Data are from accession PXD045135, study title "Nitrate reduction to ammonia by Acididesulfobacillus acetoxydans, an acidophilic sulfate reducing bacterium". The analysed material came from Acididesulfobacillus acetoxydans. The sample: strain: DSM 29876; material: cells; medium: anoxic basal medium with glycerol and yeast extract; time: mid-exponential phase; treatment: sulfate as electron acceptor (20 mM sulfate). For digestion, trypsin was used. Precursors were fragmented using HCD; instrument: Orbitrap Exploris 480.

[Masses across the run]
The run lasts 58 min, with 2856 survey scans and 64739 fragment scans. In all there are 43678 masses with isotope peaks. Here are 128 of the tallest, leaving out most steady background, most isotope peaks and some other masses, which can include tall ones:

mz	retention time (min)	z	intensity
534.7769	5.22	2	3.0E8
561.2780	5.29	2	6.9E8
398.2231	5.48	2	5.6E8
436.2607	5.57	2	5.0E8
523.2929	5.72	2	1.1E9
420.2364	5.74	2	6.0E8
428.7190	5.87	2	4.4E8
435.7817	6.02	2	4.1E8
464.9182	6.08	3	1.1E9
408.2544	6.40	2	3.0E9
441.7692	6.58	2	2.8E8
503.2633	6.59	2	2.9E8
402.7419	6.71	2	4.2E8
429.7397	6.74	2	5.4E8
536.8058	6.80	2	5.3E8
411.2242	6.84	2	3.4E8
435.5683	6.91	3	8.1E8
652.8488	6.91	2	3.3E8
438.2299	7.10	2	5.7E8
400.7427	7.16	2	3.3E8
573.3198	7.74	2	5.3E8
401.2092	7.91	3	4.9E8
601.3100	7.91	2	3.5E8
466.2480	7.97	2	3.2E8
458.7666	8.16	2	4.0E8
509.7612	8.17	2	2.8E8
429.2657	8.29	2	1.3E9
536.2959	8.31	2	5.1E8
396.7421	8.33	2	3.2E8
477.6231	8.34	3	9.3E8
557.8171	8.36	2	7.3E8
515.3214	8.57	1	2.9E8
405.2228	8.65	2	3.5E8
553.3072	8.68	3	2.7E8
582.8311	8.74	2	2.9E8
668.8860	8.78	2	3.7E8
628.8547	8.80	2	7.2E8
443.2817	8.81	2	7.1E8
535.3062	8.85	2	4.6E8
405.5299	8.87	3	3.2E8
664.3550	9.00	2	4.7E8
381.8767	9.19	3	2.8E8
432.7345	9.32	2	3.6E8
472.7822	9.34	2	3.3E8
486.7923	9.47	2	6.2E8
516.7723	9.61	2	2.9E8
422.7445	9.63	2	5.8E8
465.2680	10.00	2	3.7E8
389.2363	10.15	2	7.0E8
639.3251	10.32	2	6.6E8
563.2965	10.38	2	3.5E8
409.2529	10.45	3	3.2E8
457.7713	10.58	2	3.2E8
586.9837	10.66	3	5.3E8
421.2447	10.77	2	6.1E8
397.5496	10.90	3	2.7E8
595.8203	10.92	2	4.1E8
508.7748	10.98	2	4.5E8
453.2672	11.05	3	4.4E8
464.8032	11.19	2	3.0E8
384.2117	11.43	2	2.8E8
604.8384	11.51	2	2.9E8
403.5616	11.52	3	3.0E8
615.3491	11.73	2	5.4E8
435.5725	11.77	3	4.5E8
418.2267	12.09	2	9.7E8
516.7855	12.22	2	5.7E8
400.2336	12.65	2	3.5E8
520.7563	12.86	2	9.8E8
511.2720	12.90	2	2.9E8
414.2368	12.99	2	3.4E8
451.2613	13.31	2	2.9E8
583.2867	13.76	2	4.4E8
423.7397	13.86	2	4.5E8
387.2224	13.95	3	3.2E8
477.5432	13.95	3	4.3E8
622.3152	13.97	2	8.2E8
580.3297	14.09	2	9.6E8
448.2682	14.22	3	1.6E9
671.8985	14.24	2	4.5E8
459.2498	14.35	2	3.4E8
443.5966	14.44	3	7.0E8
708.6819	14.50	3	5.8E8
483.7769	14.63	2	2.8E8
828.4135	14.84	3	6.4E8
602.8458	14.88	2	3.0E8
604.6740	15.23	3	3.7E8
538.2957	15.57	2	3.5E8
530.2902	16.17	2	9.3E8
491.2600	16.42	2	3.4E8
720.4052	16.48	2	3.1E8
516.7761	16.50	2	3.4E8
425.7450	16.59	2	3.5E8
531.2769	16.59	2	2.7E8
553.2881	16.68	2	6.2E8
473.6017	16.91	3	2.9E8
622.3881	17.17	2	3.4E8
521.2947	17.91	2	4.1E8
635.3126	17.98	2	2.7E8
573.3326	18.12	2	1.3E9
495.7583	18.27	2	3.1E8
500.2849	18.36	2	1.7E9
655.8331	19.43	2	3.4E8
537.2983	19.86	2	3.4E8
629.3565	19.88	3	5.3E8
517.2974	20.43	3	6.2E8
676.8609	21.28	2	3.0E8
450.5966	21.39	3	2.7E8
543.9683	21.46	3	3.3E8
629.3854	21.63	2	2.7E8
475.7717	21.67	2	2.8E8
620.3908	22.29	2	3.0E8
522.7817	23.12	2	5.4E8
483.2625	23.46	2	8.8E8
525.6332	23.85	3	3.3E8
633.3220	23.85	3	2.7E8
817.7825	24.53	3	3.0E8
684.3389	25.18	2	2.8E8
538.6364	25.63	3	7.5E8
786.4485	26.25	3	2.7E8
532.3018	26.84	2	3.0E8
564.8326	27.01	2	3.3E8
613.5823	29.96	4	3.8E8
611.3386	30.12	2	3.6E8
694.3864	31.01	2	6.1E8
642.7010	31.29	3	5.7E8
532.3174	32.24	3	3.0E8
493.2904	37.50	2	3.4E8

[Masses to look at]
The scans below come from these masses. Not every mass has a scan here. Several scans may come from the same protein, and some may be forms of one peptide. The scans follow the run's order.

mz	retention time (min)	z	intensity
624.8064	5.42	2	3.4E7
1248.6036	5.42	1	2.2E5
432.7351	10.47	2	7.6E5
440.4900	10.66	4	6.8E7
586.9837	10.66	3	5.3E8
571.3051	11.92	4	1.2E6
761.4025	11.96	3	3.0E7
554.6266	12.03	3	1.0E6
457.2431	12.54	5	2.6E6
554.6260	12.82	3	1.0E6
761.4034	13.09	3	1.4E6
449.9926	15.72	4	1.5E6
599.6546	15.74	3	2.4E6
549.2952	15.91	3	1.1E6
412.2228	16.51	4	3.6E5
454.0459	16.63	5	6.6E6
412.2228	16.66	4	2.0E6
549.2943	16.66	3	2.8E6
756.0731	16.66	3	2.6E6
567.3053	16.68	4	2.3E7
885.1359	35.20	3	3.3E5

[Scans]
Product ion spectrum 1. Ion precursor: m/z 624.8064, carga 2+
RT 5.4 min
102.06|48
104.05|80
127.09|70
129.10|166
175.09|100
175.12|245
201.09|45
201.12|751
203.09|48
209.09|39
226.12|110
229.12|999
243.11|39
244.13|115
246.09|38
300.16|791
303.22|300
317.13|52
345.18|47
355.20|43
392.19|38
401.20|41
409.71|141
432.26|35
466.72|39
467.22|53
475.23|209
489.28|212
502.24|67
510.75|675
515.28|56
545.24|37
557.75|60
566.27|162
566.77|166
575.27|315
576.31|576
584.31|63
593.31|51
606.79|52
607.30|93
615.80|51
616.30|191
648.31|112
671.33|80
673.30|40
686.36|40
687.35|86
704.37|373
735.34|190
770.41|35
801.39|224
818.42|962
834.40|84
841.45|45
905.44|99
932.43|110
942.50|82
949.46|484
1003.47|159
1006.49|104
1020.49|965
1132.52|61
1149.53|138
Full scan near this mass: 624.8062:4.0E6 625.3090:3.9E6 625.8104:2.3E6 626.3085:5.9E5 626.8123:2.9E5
Hits:
1) VEAMNQSGEKR (prob. 99%)
From: Small ribosomal subunit protein uS19 (rpsS, A0A8S0Y1Z7)
Peak assignments:
m/z 175.12: y1
m/z 303.22: y2
m/z 432.26: y3
m/z 489.28: y4
m/z 576.31: y5
m/z 704.37: y6
m/z 818.42: y7
m/z 409.71: y7++
m/z 949.46: y8
m/z 475.23: y8++
m/z 1020.49: y9
m/z 510.75: y9++
m/z 1149.53: y10
m/z 575.27: y10++
m/z 229.12: b2
m/z 300.16: b3
m/z 545.24: b5
m/z 673.30: b6
m/z 686.36: y6-H2O
m/z 801.39: y7-NH3
m/z 401.20: y7-NH3++
m/z 932.43: y8-NH3
m/z 466.72: y8-NH3++
m/z 1003.47: y9-NH3
m/z 1132.52: y10-NH3
m/z 566.27: y10-H2O++
m/z 201.12: a2
m/z 615.80: prec-H2O++
m/z 616.30: prec-NH3++
m/z 175.09: internal-AM-CO
m/z 201.09: internal-EA
m/z 203.09: internal-AM
m/z 243.11: internal-NQ
m/z 246.09: internal-MN
m/z 317.13: internal-AMN
m/z 102.06: immonium E
m/z 104.05: immonium M
m/z 566.77: y10-H2O++ isotope

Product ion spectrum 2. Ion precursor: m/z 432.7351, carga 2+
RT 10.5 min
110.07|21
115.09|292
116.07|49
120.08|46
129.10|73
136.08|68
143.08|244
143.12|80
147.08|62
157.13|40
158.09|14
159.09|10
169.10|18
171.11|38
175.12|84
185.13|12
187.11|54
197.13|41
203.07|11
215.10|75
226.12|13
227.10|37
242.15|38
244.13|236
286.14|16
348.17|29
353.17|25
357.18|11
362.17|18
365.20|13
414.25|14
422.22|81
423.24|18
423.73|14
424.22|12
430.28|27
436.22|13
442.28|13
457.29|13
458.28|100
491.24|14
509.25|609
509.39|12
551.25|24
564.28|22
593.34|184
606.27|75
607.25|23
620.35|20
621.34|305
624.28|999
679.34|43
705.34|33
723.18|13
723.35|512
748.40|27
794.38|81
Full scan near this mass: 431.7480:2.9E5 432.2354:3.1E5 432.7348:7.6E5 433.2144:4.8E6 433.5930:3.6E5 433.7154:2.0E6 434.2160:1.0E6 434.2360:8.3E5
Hits:
1) RSTIYPQ (prob. 80%)
2) something unlisted (prob. 20%)
From: Small ribosomal subunit protein uS19 (rpsS, A0A8S0Y1Z7), if the peptide is right
Peak assignments:
m/z 147.08: y1
m/z 244.13: y2
m/z 458.28: b4
m/z 621.34: b5
m/z 227.10: y2-NH3
m/z 430.28: a4
m/z 593.34: a5
m/z 423.73: prec-H2O++
m/z 424.22: prec-NH3++
m/z 136.08: immonium Y

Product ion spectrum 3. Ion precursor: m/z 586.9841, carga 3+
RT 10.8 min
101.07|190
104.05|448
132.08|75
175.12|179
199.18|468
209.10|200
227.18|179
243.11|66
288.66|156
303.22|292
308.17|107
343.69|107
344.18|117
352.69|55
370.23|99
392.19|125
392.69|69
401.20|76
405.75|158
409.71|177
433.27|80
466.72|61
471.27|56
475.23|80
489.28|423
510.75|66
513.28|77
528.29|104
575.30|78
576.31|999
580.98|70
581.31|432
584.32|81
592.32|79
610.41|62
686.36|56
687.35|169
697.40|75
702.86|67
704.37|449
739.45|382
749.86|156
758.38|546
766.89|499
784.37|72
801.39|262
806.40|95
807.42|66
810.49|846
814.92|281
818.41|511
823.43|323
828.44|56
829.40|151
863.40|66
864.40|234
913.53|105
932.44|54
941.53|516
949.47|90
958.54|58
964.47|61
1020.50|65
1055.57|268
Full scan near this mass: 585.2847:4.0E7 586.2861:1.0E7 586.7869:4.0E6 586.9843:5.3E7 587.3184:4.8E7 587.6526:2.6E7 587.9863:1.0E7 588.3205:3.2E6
Relative to scan 1, this peptide measures about 510.33 Da heavier. Shared peaks include scan 1's y4, y5, y6, y7, y7++, y8++, y9 and y9++. Moved by the same mass: that scan's b2 to 739.45 (b6 here), b3 to 810.49 (b7 here), b5 to 1055.57 (b9 here).
Hits:
1) LLQRVEAMNQSGEKR (prob. 99%)
From: Small ribosomal subunit protein uS19 (rpsS, A0A8S0Y1Z7)
Peak assignments:
m/z 175.12: y1
m/z 303.22: y2
m/z 489.28: y4
m/z 576.31: y5
m/z 288.66: y5++
m/z 704.37: y6
m/z 352.69: y6++
m/z 818.41: y7
m/z 409.71: y7++
m/z 475.23: y8++
m/z 1020.50: y9
m/z 510.75: y9++
m/z 702.86: y12++
m/z 766.89: y13++
m/z 823.43: y14++
m/z 227.18: b2
m/z 610.41: b5
m/z 739.45: b6
m/z 370.23: b6++
m/z 810.49: b7
m/z 405.75: b7++
m/z 941.53: b8
m/z 471.27: b8++
m/z 1055.57: b9
m/z 528.29: b9++
m/z 592.32: b10++
m/z 686.36: y6-H2O
m/z 687.35: y6-NH3
m/z 343.69: y6-H2O++
m/z 344.18: y6-NH3++
m/z 801.39: y7-NH3
m/z 401.20: y7-NH3++
m/z 932.44: y8-NH3
m/z 466.72: y8-NH3++
m/z 758.38: y13-NH3++
m/z 814.92: y14-NH3++
m/z 199.18: a2
m/z 913.53: a8
m/z 580.98: prec-H2O+++
m/z 581.31: prec-NH3+++
m/z 243.11: internal-NQ
m/z 513.28: internal-QRVE
m/z 101.07: immonium Q
m/z 104.05: immonium M

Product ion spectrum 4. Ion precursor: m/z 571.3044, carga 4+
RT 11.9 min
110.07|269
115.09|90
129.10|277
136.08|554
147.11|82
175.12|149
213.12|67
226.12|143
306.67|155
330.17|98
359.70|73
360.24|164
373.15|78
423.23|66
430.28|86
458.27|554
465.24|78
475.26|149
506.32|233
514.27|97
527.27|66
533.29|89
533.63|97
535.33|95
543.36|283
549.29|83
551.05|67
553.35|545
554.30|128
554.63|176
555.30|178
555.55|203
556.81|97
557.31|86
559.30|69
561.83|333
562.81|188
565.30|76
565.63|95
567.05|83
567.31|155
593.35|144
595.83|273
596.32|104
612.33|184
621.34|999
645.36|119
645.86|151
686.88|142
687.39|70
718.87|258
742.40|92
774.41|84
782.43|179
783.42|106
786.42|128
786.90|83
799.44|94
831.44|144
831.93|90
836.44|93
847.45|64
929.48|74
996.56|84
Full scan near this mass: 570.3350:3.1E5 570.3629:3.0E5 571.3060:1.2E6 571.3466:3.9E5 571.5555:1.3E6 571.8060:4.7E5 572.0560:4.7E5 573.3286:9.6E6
Hits:
1) RSTIYPQM[+15.9949]VGHTIAVHDGRK (prob. 99%)
From: Small ribosomal subunit protein uS19 (rpsS, A0A8S0Y1Z7)
Peak assignments:
m/z 147.11: y1
m/z 360.24: y3
m/z 475.26: y4
m/z 612.33: y5
m/z 306.67: y5++
m/z 782.43: y7
m/z 996.56: y9
m/z 595.83: y11++
m/z 645.36: y12++
m/z 718.87: y13++
m/z 831.44: y15++
m/z 554.63: y15+++
m/z 458.27: b4
m/z 621.34: b5
m/z 359.70: b6++
m/z 786.42: b14++
m/z 129.10: y1-H2O
m/z 686.88: y13-CH4SO++
m/z 799.44: y15-CH4SO++
m/z 430.28: a4
m/z 593.35: a5
m/z 567.05: prec-NH3++++
m/z 226.12: internal-PQ
m/z 373.15: internal-PQM[+15.9949]
m/z 110.07: immonium H
m/z 136.08: immonium Y
m/z 567.31: prec-NH3++++ isotope
m/z 645.86: y12++ isotope

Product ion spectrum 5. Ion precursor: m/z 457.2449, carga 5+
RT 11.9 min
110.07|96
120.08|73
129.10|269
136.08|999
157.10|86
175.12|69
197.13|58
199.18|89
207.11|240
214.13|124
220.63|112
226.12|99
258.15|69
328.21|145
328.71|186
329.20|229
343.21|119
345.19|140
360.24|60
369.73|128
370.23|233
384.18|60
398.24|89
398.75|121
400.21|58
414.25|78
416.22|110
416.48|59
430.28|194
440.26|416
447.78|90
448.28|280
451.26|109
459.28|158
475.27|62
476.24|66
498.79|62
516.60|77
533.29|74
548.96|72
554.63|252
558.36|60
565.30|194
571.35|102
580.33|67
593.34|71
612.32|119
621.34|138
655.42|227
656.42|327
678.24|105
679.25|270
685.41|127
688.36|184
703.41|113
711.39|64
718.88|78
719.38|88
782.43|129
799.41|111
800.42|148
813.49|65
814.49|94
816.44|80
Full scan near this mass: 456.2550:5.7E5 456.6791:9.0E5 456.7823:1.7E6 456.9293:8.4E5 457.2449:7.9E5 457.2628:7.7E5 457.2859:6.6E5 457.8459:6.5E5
Same neutral mass as scan 4, in a different charge state and at about the same time. Shared peaks include that scan's b5, y3, y4, y5, y7, y13++ and y15+++.
Hits:
1) RSTIYPQM[+15.9949]VGHTIAVHDGRK (prob. 90%)
From: Small ribosomal subunit protein uS19 (rpsS, A0A8S0Y1Z7)
Peak assignments:
m/z 360.24: y3
m/z 475.27: y4
m/z 612.32: y5
m/z 711.39: y6
m/z 782.43: y7
m/z 498.79: y9++
m/z 718.88: y13++
m/z 554.63: y15+++
m/z 345.19: b3
m/z 621.34: b5
m/z 129.10: y1-H2O
m/z 343.21: y3-NH3
m/z 440.26: b4-H2O
m/z 220.63: b4-H2O++
m/z 593.34: a5
m/z 110.07: immonium H
m/z 136.08: immonium Y
m/z 719.38: y13++ isotope
Probable co-eluting peptide: VGTPVLAGAK (2+, m/z 456.78): b2 157.10, b3 258.15, y6 558.36, y7 655.42, y9 813.49

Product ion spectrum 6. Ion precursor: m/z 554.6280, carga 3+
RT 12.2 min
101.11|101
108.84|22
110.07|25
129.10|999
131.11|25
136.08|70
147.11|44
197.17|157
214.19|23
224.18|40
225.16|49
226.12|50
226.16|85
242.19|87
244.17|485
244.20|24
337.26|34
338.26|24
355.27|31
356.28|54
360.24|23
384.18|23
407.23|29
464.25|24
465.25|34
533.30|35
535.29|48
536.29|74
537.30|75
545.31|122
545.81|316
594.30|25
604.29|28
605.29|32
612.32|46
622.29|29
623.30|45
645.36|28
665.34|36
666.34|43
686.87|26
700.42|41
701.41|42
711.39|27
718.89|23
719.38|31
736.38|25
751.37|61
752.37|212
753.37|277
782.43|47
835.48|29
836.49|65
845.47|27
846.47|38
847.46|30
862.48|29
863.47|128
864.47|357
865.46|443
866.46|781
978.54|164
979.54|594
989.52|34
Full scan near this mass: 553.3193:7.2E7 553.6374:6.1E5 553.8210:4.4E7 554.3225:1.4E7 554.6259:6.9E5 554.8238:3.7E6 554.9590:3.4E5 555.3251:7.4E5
Relative to scan 5, this peptide measures about 620.33 Da lighter. The peaks in common include that scan's y3, y5, y6, y7 and y13++.
Hits:
1) PQM[+15.9949]VGHTIAVHDGRK (prob. 99%)
From: Small ribosomal subunit protein uS19 (rpsS, A0A8S0Y1Z7)
Peak assignments:
m/z 147.11: y1
m/z 360.24: y3
m/z 612.32: y5
m/z 711.39: y6
m/z 782.43: y7
m/z 645.36: y12++
m/z 718.89: y13++
m/z 226.12: b2
m/z 384.18: b7++
m/z 594.30: b11++
m/z 129.10: y1-H2O
m/z 978.54: y9-H2O
m/z 979.54: y9-NH3
m/z 533.30: prec-CH4SO+++
m/z 101.11: immonium K
m/z 110.07: immonium H

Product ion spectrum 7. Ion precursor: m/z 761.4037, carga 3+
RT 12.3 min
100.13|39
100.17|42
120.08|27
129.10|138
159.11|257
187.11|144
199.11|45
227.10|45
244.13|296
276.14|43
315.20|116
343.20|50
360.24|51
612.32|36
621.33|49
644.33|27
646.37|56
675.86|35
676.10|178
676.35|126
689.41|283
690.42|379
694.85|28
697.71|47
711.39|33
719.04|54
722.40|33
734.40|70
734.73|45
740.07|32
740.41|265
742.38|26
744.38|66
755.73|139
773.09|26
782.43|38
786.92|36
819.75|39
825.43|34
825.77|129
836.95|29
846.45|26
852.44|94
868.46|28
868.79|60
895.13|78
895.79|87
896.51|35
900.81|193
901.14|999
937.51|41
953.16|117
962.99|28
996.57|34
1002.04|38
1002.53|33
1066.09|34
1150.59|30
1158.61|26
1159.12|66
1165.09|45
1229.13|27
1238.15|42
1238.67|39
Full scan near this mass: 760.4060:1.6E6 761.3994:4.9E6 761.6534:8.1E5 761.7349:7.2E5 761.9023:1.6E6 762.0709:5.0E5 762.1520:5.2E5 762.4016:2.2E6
The same neutral mass as scan 4, at another charge and at about the same time. Recurring here: that scan's b5, y3, y5, y7 and y9.
Hits:
1) RSTIYPQM[+15.9949]VGHTIAVHDGRK (prob. 90%)
From: Small ribosomal subunit protein uS19 (rpsS, A0A8S0Y1Z7)
Peak assignments:
m/z 360.24: y3
m/z 612.32: y5
m/z 711.39: y6
m/z 782.43: y7
m/z 996.57: y9
m/z 621.33: b5
m/z 846.45: b7
m/z 129.10: y1-H2O
m/z 742.38: b13-NH3++
m/z 740.07: prec-CH4SO+++
m/z 755.73: prec-NH3+++

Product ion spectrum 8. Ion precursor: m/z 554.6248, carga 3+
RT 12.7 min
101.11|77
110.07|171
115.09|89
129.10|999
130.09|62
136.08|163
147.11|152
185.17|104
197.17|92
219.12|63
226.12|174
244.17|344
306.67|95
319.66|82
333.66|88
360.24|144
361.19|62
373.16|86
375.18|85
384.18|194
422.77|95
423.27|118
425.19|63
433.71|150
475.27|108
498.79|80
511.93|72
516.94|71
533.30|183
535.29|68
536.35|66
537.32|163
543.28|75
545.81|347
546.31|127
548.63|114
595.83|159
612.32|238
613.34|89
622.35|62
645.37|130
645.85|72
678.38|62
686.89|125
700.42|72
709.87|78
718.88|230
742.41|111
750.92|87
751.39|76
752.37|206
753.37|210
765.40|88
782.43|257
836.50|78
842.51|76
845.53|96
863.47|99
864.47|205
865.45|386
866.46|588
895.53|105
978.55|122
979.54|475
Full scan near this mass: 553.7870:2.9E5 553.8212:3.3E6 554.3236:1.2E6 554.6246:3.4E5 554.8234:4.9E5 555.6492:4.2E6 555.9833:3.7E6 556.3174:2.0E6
The same precursor as scan 6 and at about the same time. Shared peaks include that scan's b2, b7++, y1, y3, y5, y7, y12++ and y13++.
Hits:
1) PQM[+15.9949]VGHTIAVHDGRK (prob. 99%)
From: Small ribosomal subunit protein uS19 (rpsS, A0A8S0Y1Z7)
Peak assignments:
m/z 147.11: y1
m/z 360.24: y3
m/z 475.27: y4
m/z 612.32: y5
m/z 306.67: y5++
m/z 782.43: y7
m/z 895.53: y8
m/z 498.79: y9++
m/z 595.83: y11++
m/z 645.37: y12++
m/z 718.88: y13++
m/z 226.12: b2
m/z 373.16: b3
m/z 333.66: b6++
m/z 384.18: b7++
m/z 129.10: y1-H2O
m/z 130.09: y1-NH3
m/z 765.40: y7-NH3
m/z 978.55: y9-H2O
m/z 979.54: y9-NH3
m/z 686.89: y13-CH4SO++
m/z 709.87: y13-H2O++
m/z 375.18: b7-H2O++
m/z 533.30: prec-CH4SO+++
m/z 548.63: prec-H2O+++
m/z 101.11: immonium K
m/z 110.07: immonium H

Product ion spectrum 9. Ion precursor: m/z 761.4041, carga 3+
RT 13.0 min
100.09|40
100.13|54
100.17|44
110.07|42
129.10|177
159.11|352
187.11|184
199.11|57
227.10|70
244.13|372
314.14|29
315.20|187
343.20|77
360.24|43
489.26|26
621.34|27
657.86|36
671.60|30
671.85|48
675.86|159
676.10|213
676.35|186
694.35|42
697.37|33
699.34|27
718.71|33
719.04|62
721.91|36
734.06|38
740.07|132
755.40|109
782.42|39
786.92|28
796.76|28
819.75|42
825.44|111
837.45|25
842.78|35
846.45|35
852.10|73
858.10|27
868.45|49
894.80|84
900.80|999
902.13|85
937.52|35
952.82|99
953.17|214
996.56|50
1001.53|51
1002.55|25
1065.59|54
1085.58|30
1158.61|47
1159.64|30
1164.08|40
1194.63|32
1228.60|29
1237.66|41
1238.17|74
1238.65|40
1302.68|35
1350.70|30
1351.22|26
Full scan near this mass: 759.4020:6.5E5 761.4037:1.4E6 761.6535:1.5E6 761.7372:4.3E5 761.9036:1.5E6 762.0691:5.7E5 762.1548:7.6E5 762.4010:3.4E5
The same precursor as scan 7. Recurring here: that scan's b5, b7, y3, y7 and y9.
Hits:
1) RSTIYPQM[+15.9949]VGHTIAVHDGRK (prob. 90%)
From: Small ribosomal subunit protein uS19 (rpsS, A0A8S0Y1Z7)
Peak assignments:
m/z 360.24: y3
m/z 782.42: y7
m/z 996.56: y9
m/z 621.34: b5
m/z 846.45: b7
m/z 694.35: b12++
m/z 129.10: y1-H2O
m/z 1085.58: b10-CH4SO
m/z 740.07: prec-CH4SO+++
m/z 755.40: prec-H2O+++
m/z 110.07: immonium H

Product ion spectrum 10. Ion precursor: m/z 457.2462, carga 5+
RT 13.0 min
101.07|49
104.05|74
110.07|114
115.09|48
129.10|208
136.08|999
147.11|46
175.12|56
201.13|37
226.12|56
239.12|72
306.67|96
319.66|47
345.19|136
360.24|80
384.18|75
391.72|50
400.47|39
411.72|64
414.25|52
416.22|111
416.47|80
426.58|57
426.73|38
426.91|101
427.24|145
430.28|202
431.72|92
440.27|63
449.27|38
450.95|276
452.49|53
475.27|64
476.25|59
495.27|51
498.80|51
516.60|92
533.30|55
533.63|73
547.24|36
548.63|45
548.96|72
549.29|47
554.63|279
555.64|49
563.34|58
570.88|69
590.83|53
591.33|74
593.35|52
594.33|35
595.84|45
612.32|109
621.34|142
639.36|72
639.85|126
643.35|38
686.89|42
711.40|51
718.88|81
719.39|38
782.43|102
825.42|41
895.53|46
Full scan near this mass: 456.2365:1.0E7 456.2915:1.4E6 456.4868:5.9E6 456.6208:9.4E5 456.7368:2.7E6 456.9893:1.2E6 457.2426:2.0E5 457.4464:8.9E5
Same neutral mass as scan 9, at another charge and at about the same time. Shared peaks include scan 9's b5, y3 and y7.
Hits:
1) RSTIYPQM[+15.9949]VGHTIAVHDGRK (prob. 90%)
From: Small ribosomal subunit protein uS19 (rpsS, A0A8S0Y1Z7)
Peak assignments:
m/z 147.11: y1
m/z 360.24: y3
m/z 475.27: y4
m/z 612.32: y5
m/z 306.67: y5++
m/z 711.40: y6
m/z 782.43: y7
m/z 391.72: y7++
m/z 595.84: y11++
m/z 718.88: y13++
m/z 554.63: y15+++
m/z 345.19: b3
m/z 621.34: b5
m/z 129.10: y1-H2O
m/z 440.27: b4-H2O
m/z 226.12: internal-PQ
m/z 239.12: internal-HT
m/z 101.07: immonium Q
m/z 104.05: immonium M
m/z 110.07: immonium H
m/z 136.08: immonium Y

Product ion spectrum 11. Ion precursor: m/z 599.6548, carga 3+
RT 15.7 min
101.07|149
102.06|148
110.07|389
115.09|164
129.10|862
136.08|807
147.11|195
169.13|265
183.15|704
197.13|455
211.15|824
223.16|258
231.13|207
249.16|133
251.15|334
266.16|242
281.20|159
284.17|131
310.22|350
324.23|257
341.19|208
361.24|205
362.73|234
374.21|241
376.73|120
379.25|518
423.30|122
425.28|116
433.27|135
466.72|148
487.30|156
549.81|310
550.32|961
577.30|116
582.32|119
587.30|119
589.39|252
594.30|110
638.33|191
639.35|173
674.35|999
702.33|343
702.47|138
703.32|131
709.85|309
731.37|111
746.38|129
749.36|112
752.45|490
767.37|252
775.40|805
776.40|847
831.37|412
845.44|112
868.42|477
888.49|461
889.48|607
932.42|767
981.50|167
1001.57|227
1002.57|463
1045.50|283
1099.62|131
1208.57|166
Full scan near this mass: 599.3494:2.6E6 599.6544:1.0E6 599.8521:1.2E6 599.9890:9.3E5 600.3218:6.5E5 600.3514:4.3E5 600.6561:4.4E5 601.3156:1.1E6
Hits:
1) KHIPIYLTEDM[+15.9949]VGHK (prob. 99%)
From: Small ribosomal subunit protein uS19 (rpsS, A0A8S0Y1Z7)
Peak assignments:
m/z 147.11: y1
m/z 284.17: y2
m/z 341.19: y3
m/z 587.30: y5
m/z 702.33: y6
m/z 831.37: y7
m/z 932.42: y8
m/z 466.72: y8++
m/z 1045.50: y9
m/z 1208.57: y10
m/z 709.85: y12++
m/z 266.16: b2
m/z 379.25: b3
m/z 589.39: b5
m/z 752.45: b6
m/z 376.73: b6++
m/z 433.27: b7++
m/z 129.10: y1-H2O
m/z 638.33: y6-CH4SO
m/z 767.37: y7-CH4SO
m/z 868.42: y8-CH4SO
m/z 981.50: y9-CH4SO
m/z 361.24: b3-H2O
m/z 324.23: internal-IPI
m/z 374.21: internal-PIY
m/z 487.30: internal-IPIY
m/z 102.06: immonium E
m/z 110.07: immonium H
m/z 136.08: immonium Y
Probable co-eluting peptide: VPLITPSGTNAK (2+, m/z 599.35): b2 197.13, b3 310.22, b4 423.30, y6 577.30, y7 674.35, y8 775.40, y9 888.49, y10 1001.57

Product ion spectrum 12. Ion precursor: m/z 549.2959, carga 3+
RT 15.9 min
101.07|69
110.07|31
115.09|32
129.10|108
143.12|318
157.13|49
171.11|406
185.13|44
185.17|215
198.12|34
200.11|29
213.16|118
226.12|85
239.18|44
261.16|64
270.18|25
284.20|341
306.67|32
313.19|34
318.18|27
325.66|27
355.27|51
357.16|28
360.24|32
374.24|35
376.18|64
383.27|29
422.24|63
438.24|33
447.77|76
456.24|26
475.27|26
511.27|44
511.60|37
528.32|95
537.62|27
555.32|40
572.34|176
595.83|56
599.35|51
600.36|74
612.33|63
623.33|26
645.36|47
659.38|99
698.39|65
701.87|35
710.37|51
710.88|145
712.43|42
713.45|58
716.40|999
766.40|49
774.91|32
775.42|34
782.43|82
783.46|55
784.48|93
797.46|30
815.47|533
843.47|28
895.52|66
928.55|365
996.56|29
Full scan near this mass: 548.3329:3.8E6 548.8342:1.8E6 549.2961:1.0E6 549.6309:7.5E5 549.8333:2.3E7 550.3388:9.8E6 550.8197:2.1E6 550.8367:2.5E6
Against scan 8, this peptide measures about 15.99 Da lighter. Recurring here: scan 8's y3, y4, y5, y5++, y7, y8, y11++ and y12++. Shifted by that mass, divided by the ion's charge: scan 8's b3 to 357.16, b6++ to 325.66, b7++ to 376.18, y13++ to 710.88.
Hits:
1) PQMVGHTIAVHDGRK (prob. 99%)
From: Small ribosomal subunit protein uS19 (rpsS, A0A8S0Y1Z7)
Peak assignments:
m/z 360.24: y3
m/z 475.27: y4
m/z 612.33: y5
m/z 306.67: y5++
m/z 782.43: y7
m/z 895.52: y8
m/z 996.56: y9
m/z 595.83: y11++
m/z 645.36: y12++
m/z 710.88: y13++
m/z 774.91: y14++
m/z 226.12: b2
m/z 357.16: b3
m/z 325.66: b6++
m/z 376.18: b7++
m/z 129.10: y1-H2O
m/z 701.87: y13-H2O++
m/z 766.40: y14-NH3++
m/z 198.12: a2
m/z 101.07: immonium Q
m/z 110.07: immonium H
m/z 775.42: y14++ isotope

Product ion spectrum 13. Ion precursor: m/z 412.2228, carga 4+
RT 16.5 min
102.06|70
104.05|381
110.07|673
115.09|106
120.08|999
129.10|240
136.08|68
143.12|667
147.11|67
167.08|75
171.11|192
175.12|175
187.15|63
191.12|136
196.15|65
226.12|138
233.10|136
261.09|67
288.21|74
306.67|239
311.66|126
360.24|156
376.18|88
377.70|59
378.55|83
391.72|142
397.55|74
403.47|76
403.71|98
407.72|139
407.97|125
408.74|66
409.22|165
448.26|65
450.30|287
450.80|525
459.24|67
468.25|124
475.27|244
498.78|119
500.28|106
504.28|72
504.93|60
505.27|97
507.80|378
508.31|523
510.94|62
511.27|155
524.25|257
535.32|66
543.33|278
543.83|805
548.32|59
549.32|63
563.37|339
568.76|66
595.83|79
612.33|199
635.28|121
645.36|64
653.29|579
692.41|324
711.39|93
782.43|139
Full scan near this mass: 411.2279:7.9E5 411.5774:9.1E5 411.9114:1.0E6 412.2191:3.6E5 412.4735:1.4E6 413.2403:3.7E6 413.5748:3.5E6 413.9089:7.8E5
Same neutral mass as scan 12, in a different charge state. Recurring here: that scan's b7++, y3, y4, y5, y5++, y7, y11++ and y12++.
Hits:
1) PQMVGHTIAVHDGRK (prob. 99%)
From: Small ribosomal subunit protein uS19 (rpsS, A0A8S0Y1Z7)
Peak assignments:
m/z 147.11: y1
m/z 360.24: y3
m/z 475.27: y4
m/z 612.33: y5
m/z 306.67: y5++
m/z 711.39: y6
m/z 782.43: y7
m/z 391.72: y7++
m/z 448.26: y8++
m/z 498.78: y9++
m/z 378.55: y10+++
m/z 595.83: y11++
m/z 397.55: y11+++
m/z 645.36: y12++
m/z 226.12: b2
m/z 376.18: b7++
m/z 468.25: b9++
m/z 129.10: y1-H2O
m/z 459.24: b9-H2O++
m/z 407.72: prec-H2O++++
m/z 407.97: prec-NH3++++
m/z 409.22: internal-GHTI
m/z 104.05: immonium M
m/z 110.07: immonium H

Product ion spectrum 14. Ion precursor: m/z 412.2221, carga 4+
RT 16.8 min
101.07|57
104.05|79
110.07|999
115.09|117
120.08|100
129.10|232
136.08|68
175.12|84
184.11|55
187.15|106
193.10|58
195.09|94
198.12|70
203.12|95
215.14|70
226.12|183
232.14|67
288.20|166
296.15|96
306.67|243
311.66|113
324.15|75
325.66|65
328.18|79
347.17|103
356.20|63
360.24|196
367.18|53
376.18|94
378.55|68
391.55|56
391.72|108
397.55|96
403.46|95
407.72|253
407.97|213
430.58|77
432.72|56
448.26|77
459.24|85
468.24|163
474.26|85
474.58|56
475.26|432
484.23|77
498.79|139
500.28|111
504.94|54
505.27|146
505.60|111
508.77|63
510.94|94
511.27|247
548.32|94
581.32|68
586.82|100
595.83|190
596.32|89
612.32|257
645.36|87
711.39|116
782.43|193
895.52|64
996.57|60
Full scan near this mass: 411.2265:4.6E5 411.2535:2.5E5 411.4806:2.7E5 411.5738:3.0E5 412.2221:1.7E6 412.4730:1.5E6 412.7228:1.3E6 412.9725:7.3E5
Same precursor as scan 13 and at about the same time. Recurring here: that scan's y7, y7++, y8++, y9++, y10+++, y11++, y11+++ and y12++.
Hits:
1) PQMVGHTIAVHDGRK (prob. 99%)
From: Small ribosomal subunit protein uS19 (rpsS, A0A8S0Y1Z7)
Peak assignments:
m/z 360.24: y3
m/z 475.26: y4
m/z 612.32: y5
m/z 306.67: y5++
m/z 711.39: y6
m/z 356.20: y6++
m/z 782.43: y7
m/z 391.72: y7++
m/z 895.52: y8
m/z 448.26: y8++
m/z 996.57: y9
m/z 498.79: y9++
m/z 378.55: y10+++
m/z 595.83: y11++
m/z 397.55: y11+++
m/z 645.36: y12++
m/z 430.58: y12+++
m/z 474.26: y13+++
m/z 226.12: b2
m/z 325.66: b6++
m/z 376.18: b7++
m/z 432.72: b8++
m/z 468.24: b9++
m/z 129.10: y1-H2O
m/z 586.82: y11-H2O++
m/z 367.18: b7-H2O++
m/z 459.24: b9-H2O++
m/z 508.77: b10-H2O++
m/z 198.12: a2
m/z 407.72: prec-H2O++++
m/z 407.97: prec-NH3++++
m/z 187.15: internal-TI-CO
m/z 195.09: internal-GH
m/z 215.14: internal-TI
m/z 101.07: immonium Q
m/z 104.05: immonium M
m/z 110.07: immonium H

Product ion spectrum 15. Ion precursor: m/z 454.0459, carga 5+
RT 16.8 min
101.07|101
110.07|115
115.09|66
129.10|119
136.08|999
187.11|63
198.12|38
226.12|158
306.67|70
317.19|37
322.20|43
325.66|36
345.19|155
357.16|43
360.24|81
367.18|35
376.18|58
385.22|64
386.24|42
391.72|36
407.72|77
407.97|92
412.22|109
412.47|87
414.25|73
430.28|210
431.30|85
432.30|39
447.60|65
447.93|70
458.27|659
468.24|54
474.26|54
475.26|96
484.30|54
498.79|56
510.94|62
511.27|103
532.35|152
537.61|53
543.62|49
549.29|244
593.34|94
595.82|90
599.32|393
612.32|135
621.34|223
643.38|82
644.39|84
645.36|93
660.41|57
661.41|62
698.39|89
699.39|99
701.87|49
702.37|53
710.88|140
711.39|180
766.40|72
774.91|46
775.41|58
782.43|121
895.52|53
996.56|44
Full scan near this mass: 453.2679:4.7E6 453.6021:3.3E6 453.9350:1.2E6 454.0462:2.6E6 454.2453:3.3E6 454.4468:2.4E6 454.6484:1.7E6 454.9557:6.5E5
Compared with scan 5, the neutral mass is about 15.99 Da lighter. Recurring here: that scan's b3, b5, y3, y4, y5, y7 and y9++. Shifted by that mass, divided by the ion's charge: scan 5's y13++ to 710.88, y15+++ to 549.29.
Hits:
1) RSTIYPQMVGHTIAVHDGRK (prob. 99%)
From: Small ribosomal subunit protein uS19 (rpsS, A0A8S0Y1Z7)
Peak assignments:
m/z 360.24: y3
m/z 475.26: y4
m/z 612.32: y5
m/z 306.67: y5++
m/z 782.43: y7
m/z 391.72: y7++
m/z 895.52: y8
m/z 996.56: y9
m/z 498.79: y9++
m/z 595.82: y11++
m/z 645.36: y12++
m/z 710.88: y13++
m/z 474.26: y13+++
m/z 774.91: y14++
m/z 549.29: y15+++
m/z 345.19: b3
m/z 458.27: b4
m/z 621.34: b5
m/z 129.10: y1-H2O
m/z 702.37: y13-NH3++
m/z 766.40: y14-NH3++
m/z 317.19: a3
m/z 430.28: a4
m/z 593.34: a5
m/z 198.12: internal-PQ-CO
m/z 226.12: internal-PQ
m/z 357.16: internal-PQM
m/z 101.07: immonium Q
m/z 110.07: immonium H
m/z 136.08: immonium Y
m/z 711.39: y13++ isotope
m/z 775.41: y14++ isotope
Probable co-eluting peptide: RIDVDVQTGKVK (3+, m/z 453.27): b3 385.22, y5 532.35, b5 599.32, y6 660.41, b6 698.39

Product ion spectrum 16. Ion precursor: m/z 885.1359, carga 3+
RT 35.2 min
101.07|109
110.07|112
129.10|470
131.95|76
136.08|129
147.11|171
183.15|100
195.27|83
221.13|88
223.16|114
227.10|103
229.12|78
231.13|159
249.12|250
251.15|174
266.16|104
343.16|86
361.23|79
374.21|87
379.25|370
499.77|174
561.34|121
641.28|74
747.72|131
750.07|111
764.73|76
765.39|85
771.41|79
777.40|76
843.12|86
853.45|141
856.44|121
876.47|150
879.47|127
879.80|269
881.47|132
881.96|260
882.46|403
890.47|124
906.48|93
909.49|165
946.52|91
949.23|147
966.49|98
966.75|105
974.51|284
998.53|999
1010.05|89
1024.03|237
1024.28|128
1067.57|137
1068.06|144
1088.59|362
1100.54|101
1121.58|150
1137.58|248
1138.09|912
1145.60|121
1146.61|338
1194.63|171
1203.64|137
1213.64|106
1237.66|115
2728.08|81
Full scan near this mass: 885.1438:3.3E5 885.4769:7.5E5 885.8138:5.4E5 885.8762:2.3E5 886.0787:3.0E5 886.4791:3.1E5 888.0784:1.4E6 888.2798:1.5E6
Hits:
1) KHIPIYLTEDMVGHKLGEFAPTR[+0.9840] (prob. 25%)
2) something unlisted (prob. 75%)
From: Small ribosomal subunit protein uS19 (rpsS, A0A8S0Y1Z7), if the peptide is right
Peak assignments:
m/z 374.21: y3
m/z 1213.64: y11
m/z 1138.09: y20++
m/z 1194.63: y21++
m/z 266.16: b2
m/z 379.25: b3
m/z 881.96: b15++
m/z 1024.03: y18-H2O++
m/z 361.23: b3-H2O
m/z 879.47: prec-NH3+++
m/z 110.07: immonium H
m/z 136.08: immonium Y
m/z 879.80: prec-NH3+++ isotope
m/z 882.46: b15++ isotope

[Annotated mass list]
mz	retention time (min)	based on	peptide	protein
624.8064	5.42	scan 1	VEAMNQSGEKR	rpsS
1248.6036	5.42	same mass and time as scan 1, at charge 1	VEAMNQSGEKR	rpsS
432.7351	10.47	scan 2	RSTIYPQ (uncertain)	rpsS, if the peptide is right
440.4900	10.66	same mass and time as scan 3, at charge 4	LLQRVEAMNQSGEKR	rpsS
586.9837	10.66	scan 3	LLQRVEAMNQSGEKR	rpsS
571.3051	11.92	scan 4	RSTIYPQM[+15.9949]VGHTIAVHDGRK	rpsS
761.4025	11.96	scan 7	RSTIYPQM[+15.9949]VGHTIAVHDGRK	rpsS
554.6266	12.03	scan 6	PQM[+15.9949]VGHTIAVHDGRK	rpsS
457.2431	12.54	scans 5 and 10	RSTIYPQM[+15.9949]VGHTIAVHDGRK	rpsS
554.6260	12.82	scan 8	PQM[+15.9949]VGHTIAVHDGRK	rpsS
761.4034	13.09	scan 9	RSTIYPQM[+15.9949]VGHTIAVHDGRK	rpsS
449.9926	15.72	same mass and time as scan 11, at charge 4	KHIPIYLTEDM[+15.9949]VGHK	rpsS
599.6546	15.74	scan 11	KHIPIYLTEDM[+15.9949]VGHK	rpsS
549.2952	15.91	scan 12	PQMVGHTIAVHDGRK	rpsS
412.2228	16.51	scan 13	PQMVGHTIAVHDGRK	rpsS
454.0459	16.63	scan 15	RSTIYPQMVGHTIAVHDGRK	rpsS
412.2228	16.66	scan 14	PQMVGHTIAVHDGRK	rpsS
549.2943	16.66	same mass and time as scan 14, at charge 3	PQMVGHTIAVHDGRK	rpsS
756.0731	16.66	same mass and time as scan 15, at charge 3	RSTIYPQMVGHTIAVHDGRK	rpsS
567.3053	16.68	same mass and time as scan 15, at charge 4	RSTIYPQMVGHTIAVHDGRK	rpsS
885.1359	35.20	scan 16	KHIPIYLTEDMVGHKLGEFAPTR[+0.9840] (only a guess)	rpsS, if the peptide is right

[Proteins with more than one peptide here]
- Scans 1, 3, 4, 5, 6, 7, 8, 9, 10, 11, 12, 13, 14 and 15: 5 peptides of Small ribosomal subunit protein uS19 (rpsS, A0A8S0Y1Z7). These scans cover residues 15-29 and 37-70 of its 93 residues. Scans 2 and 16 may belong here too.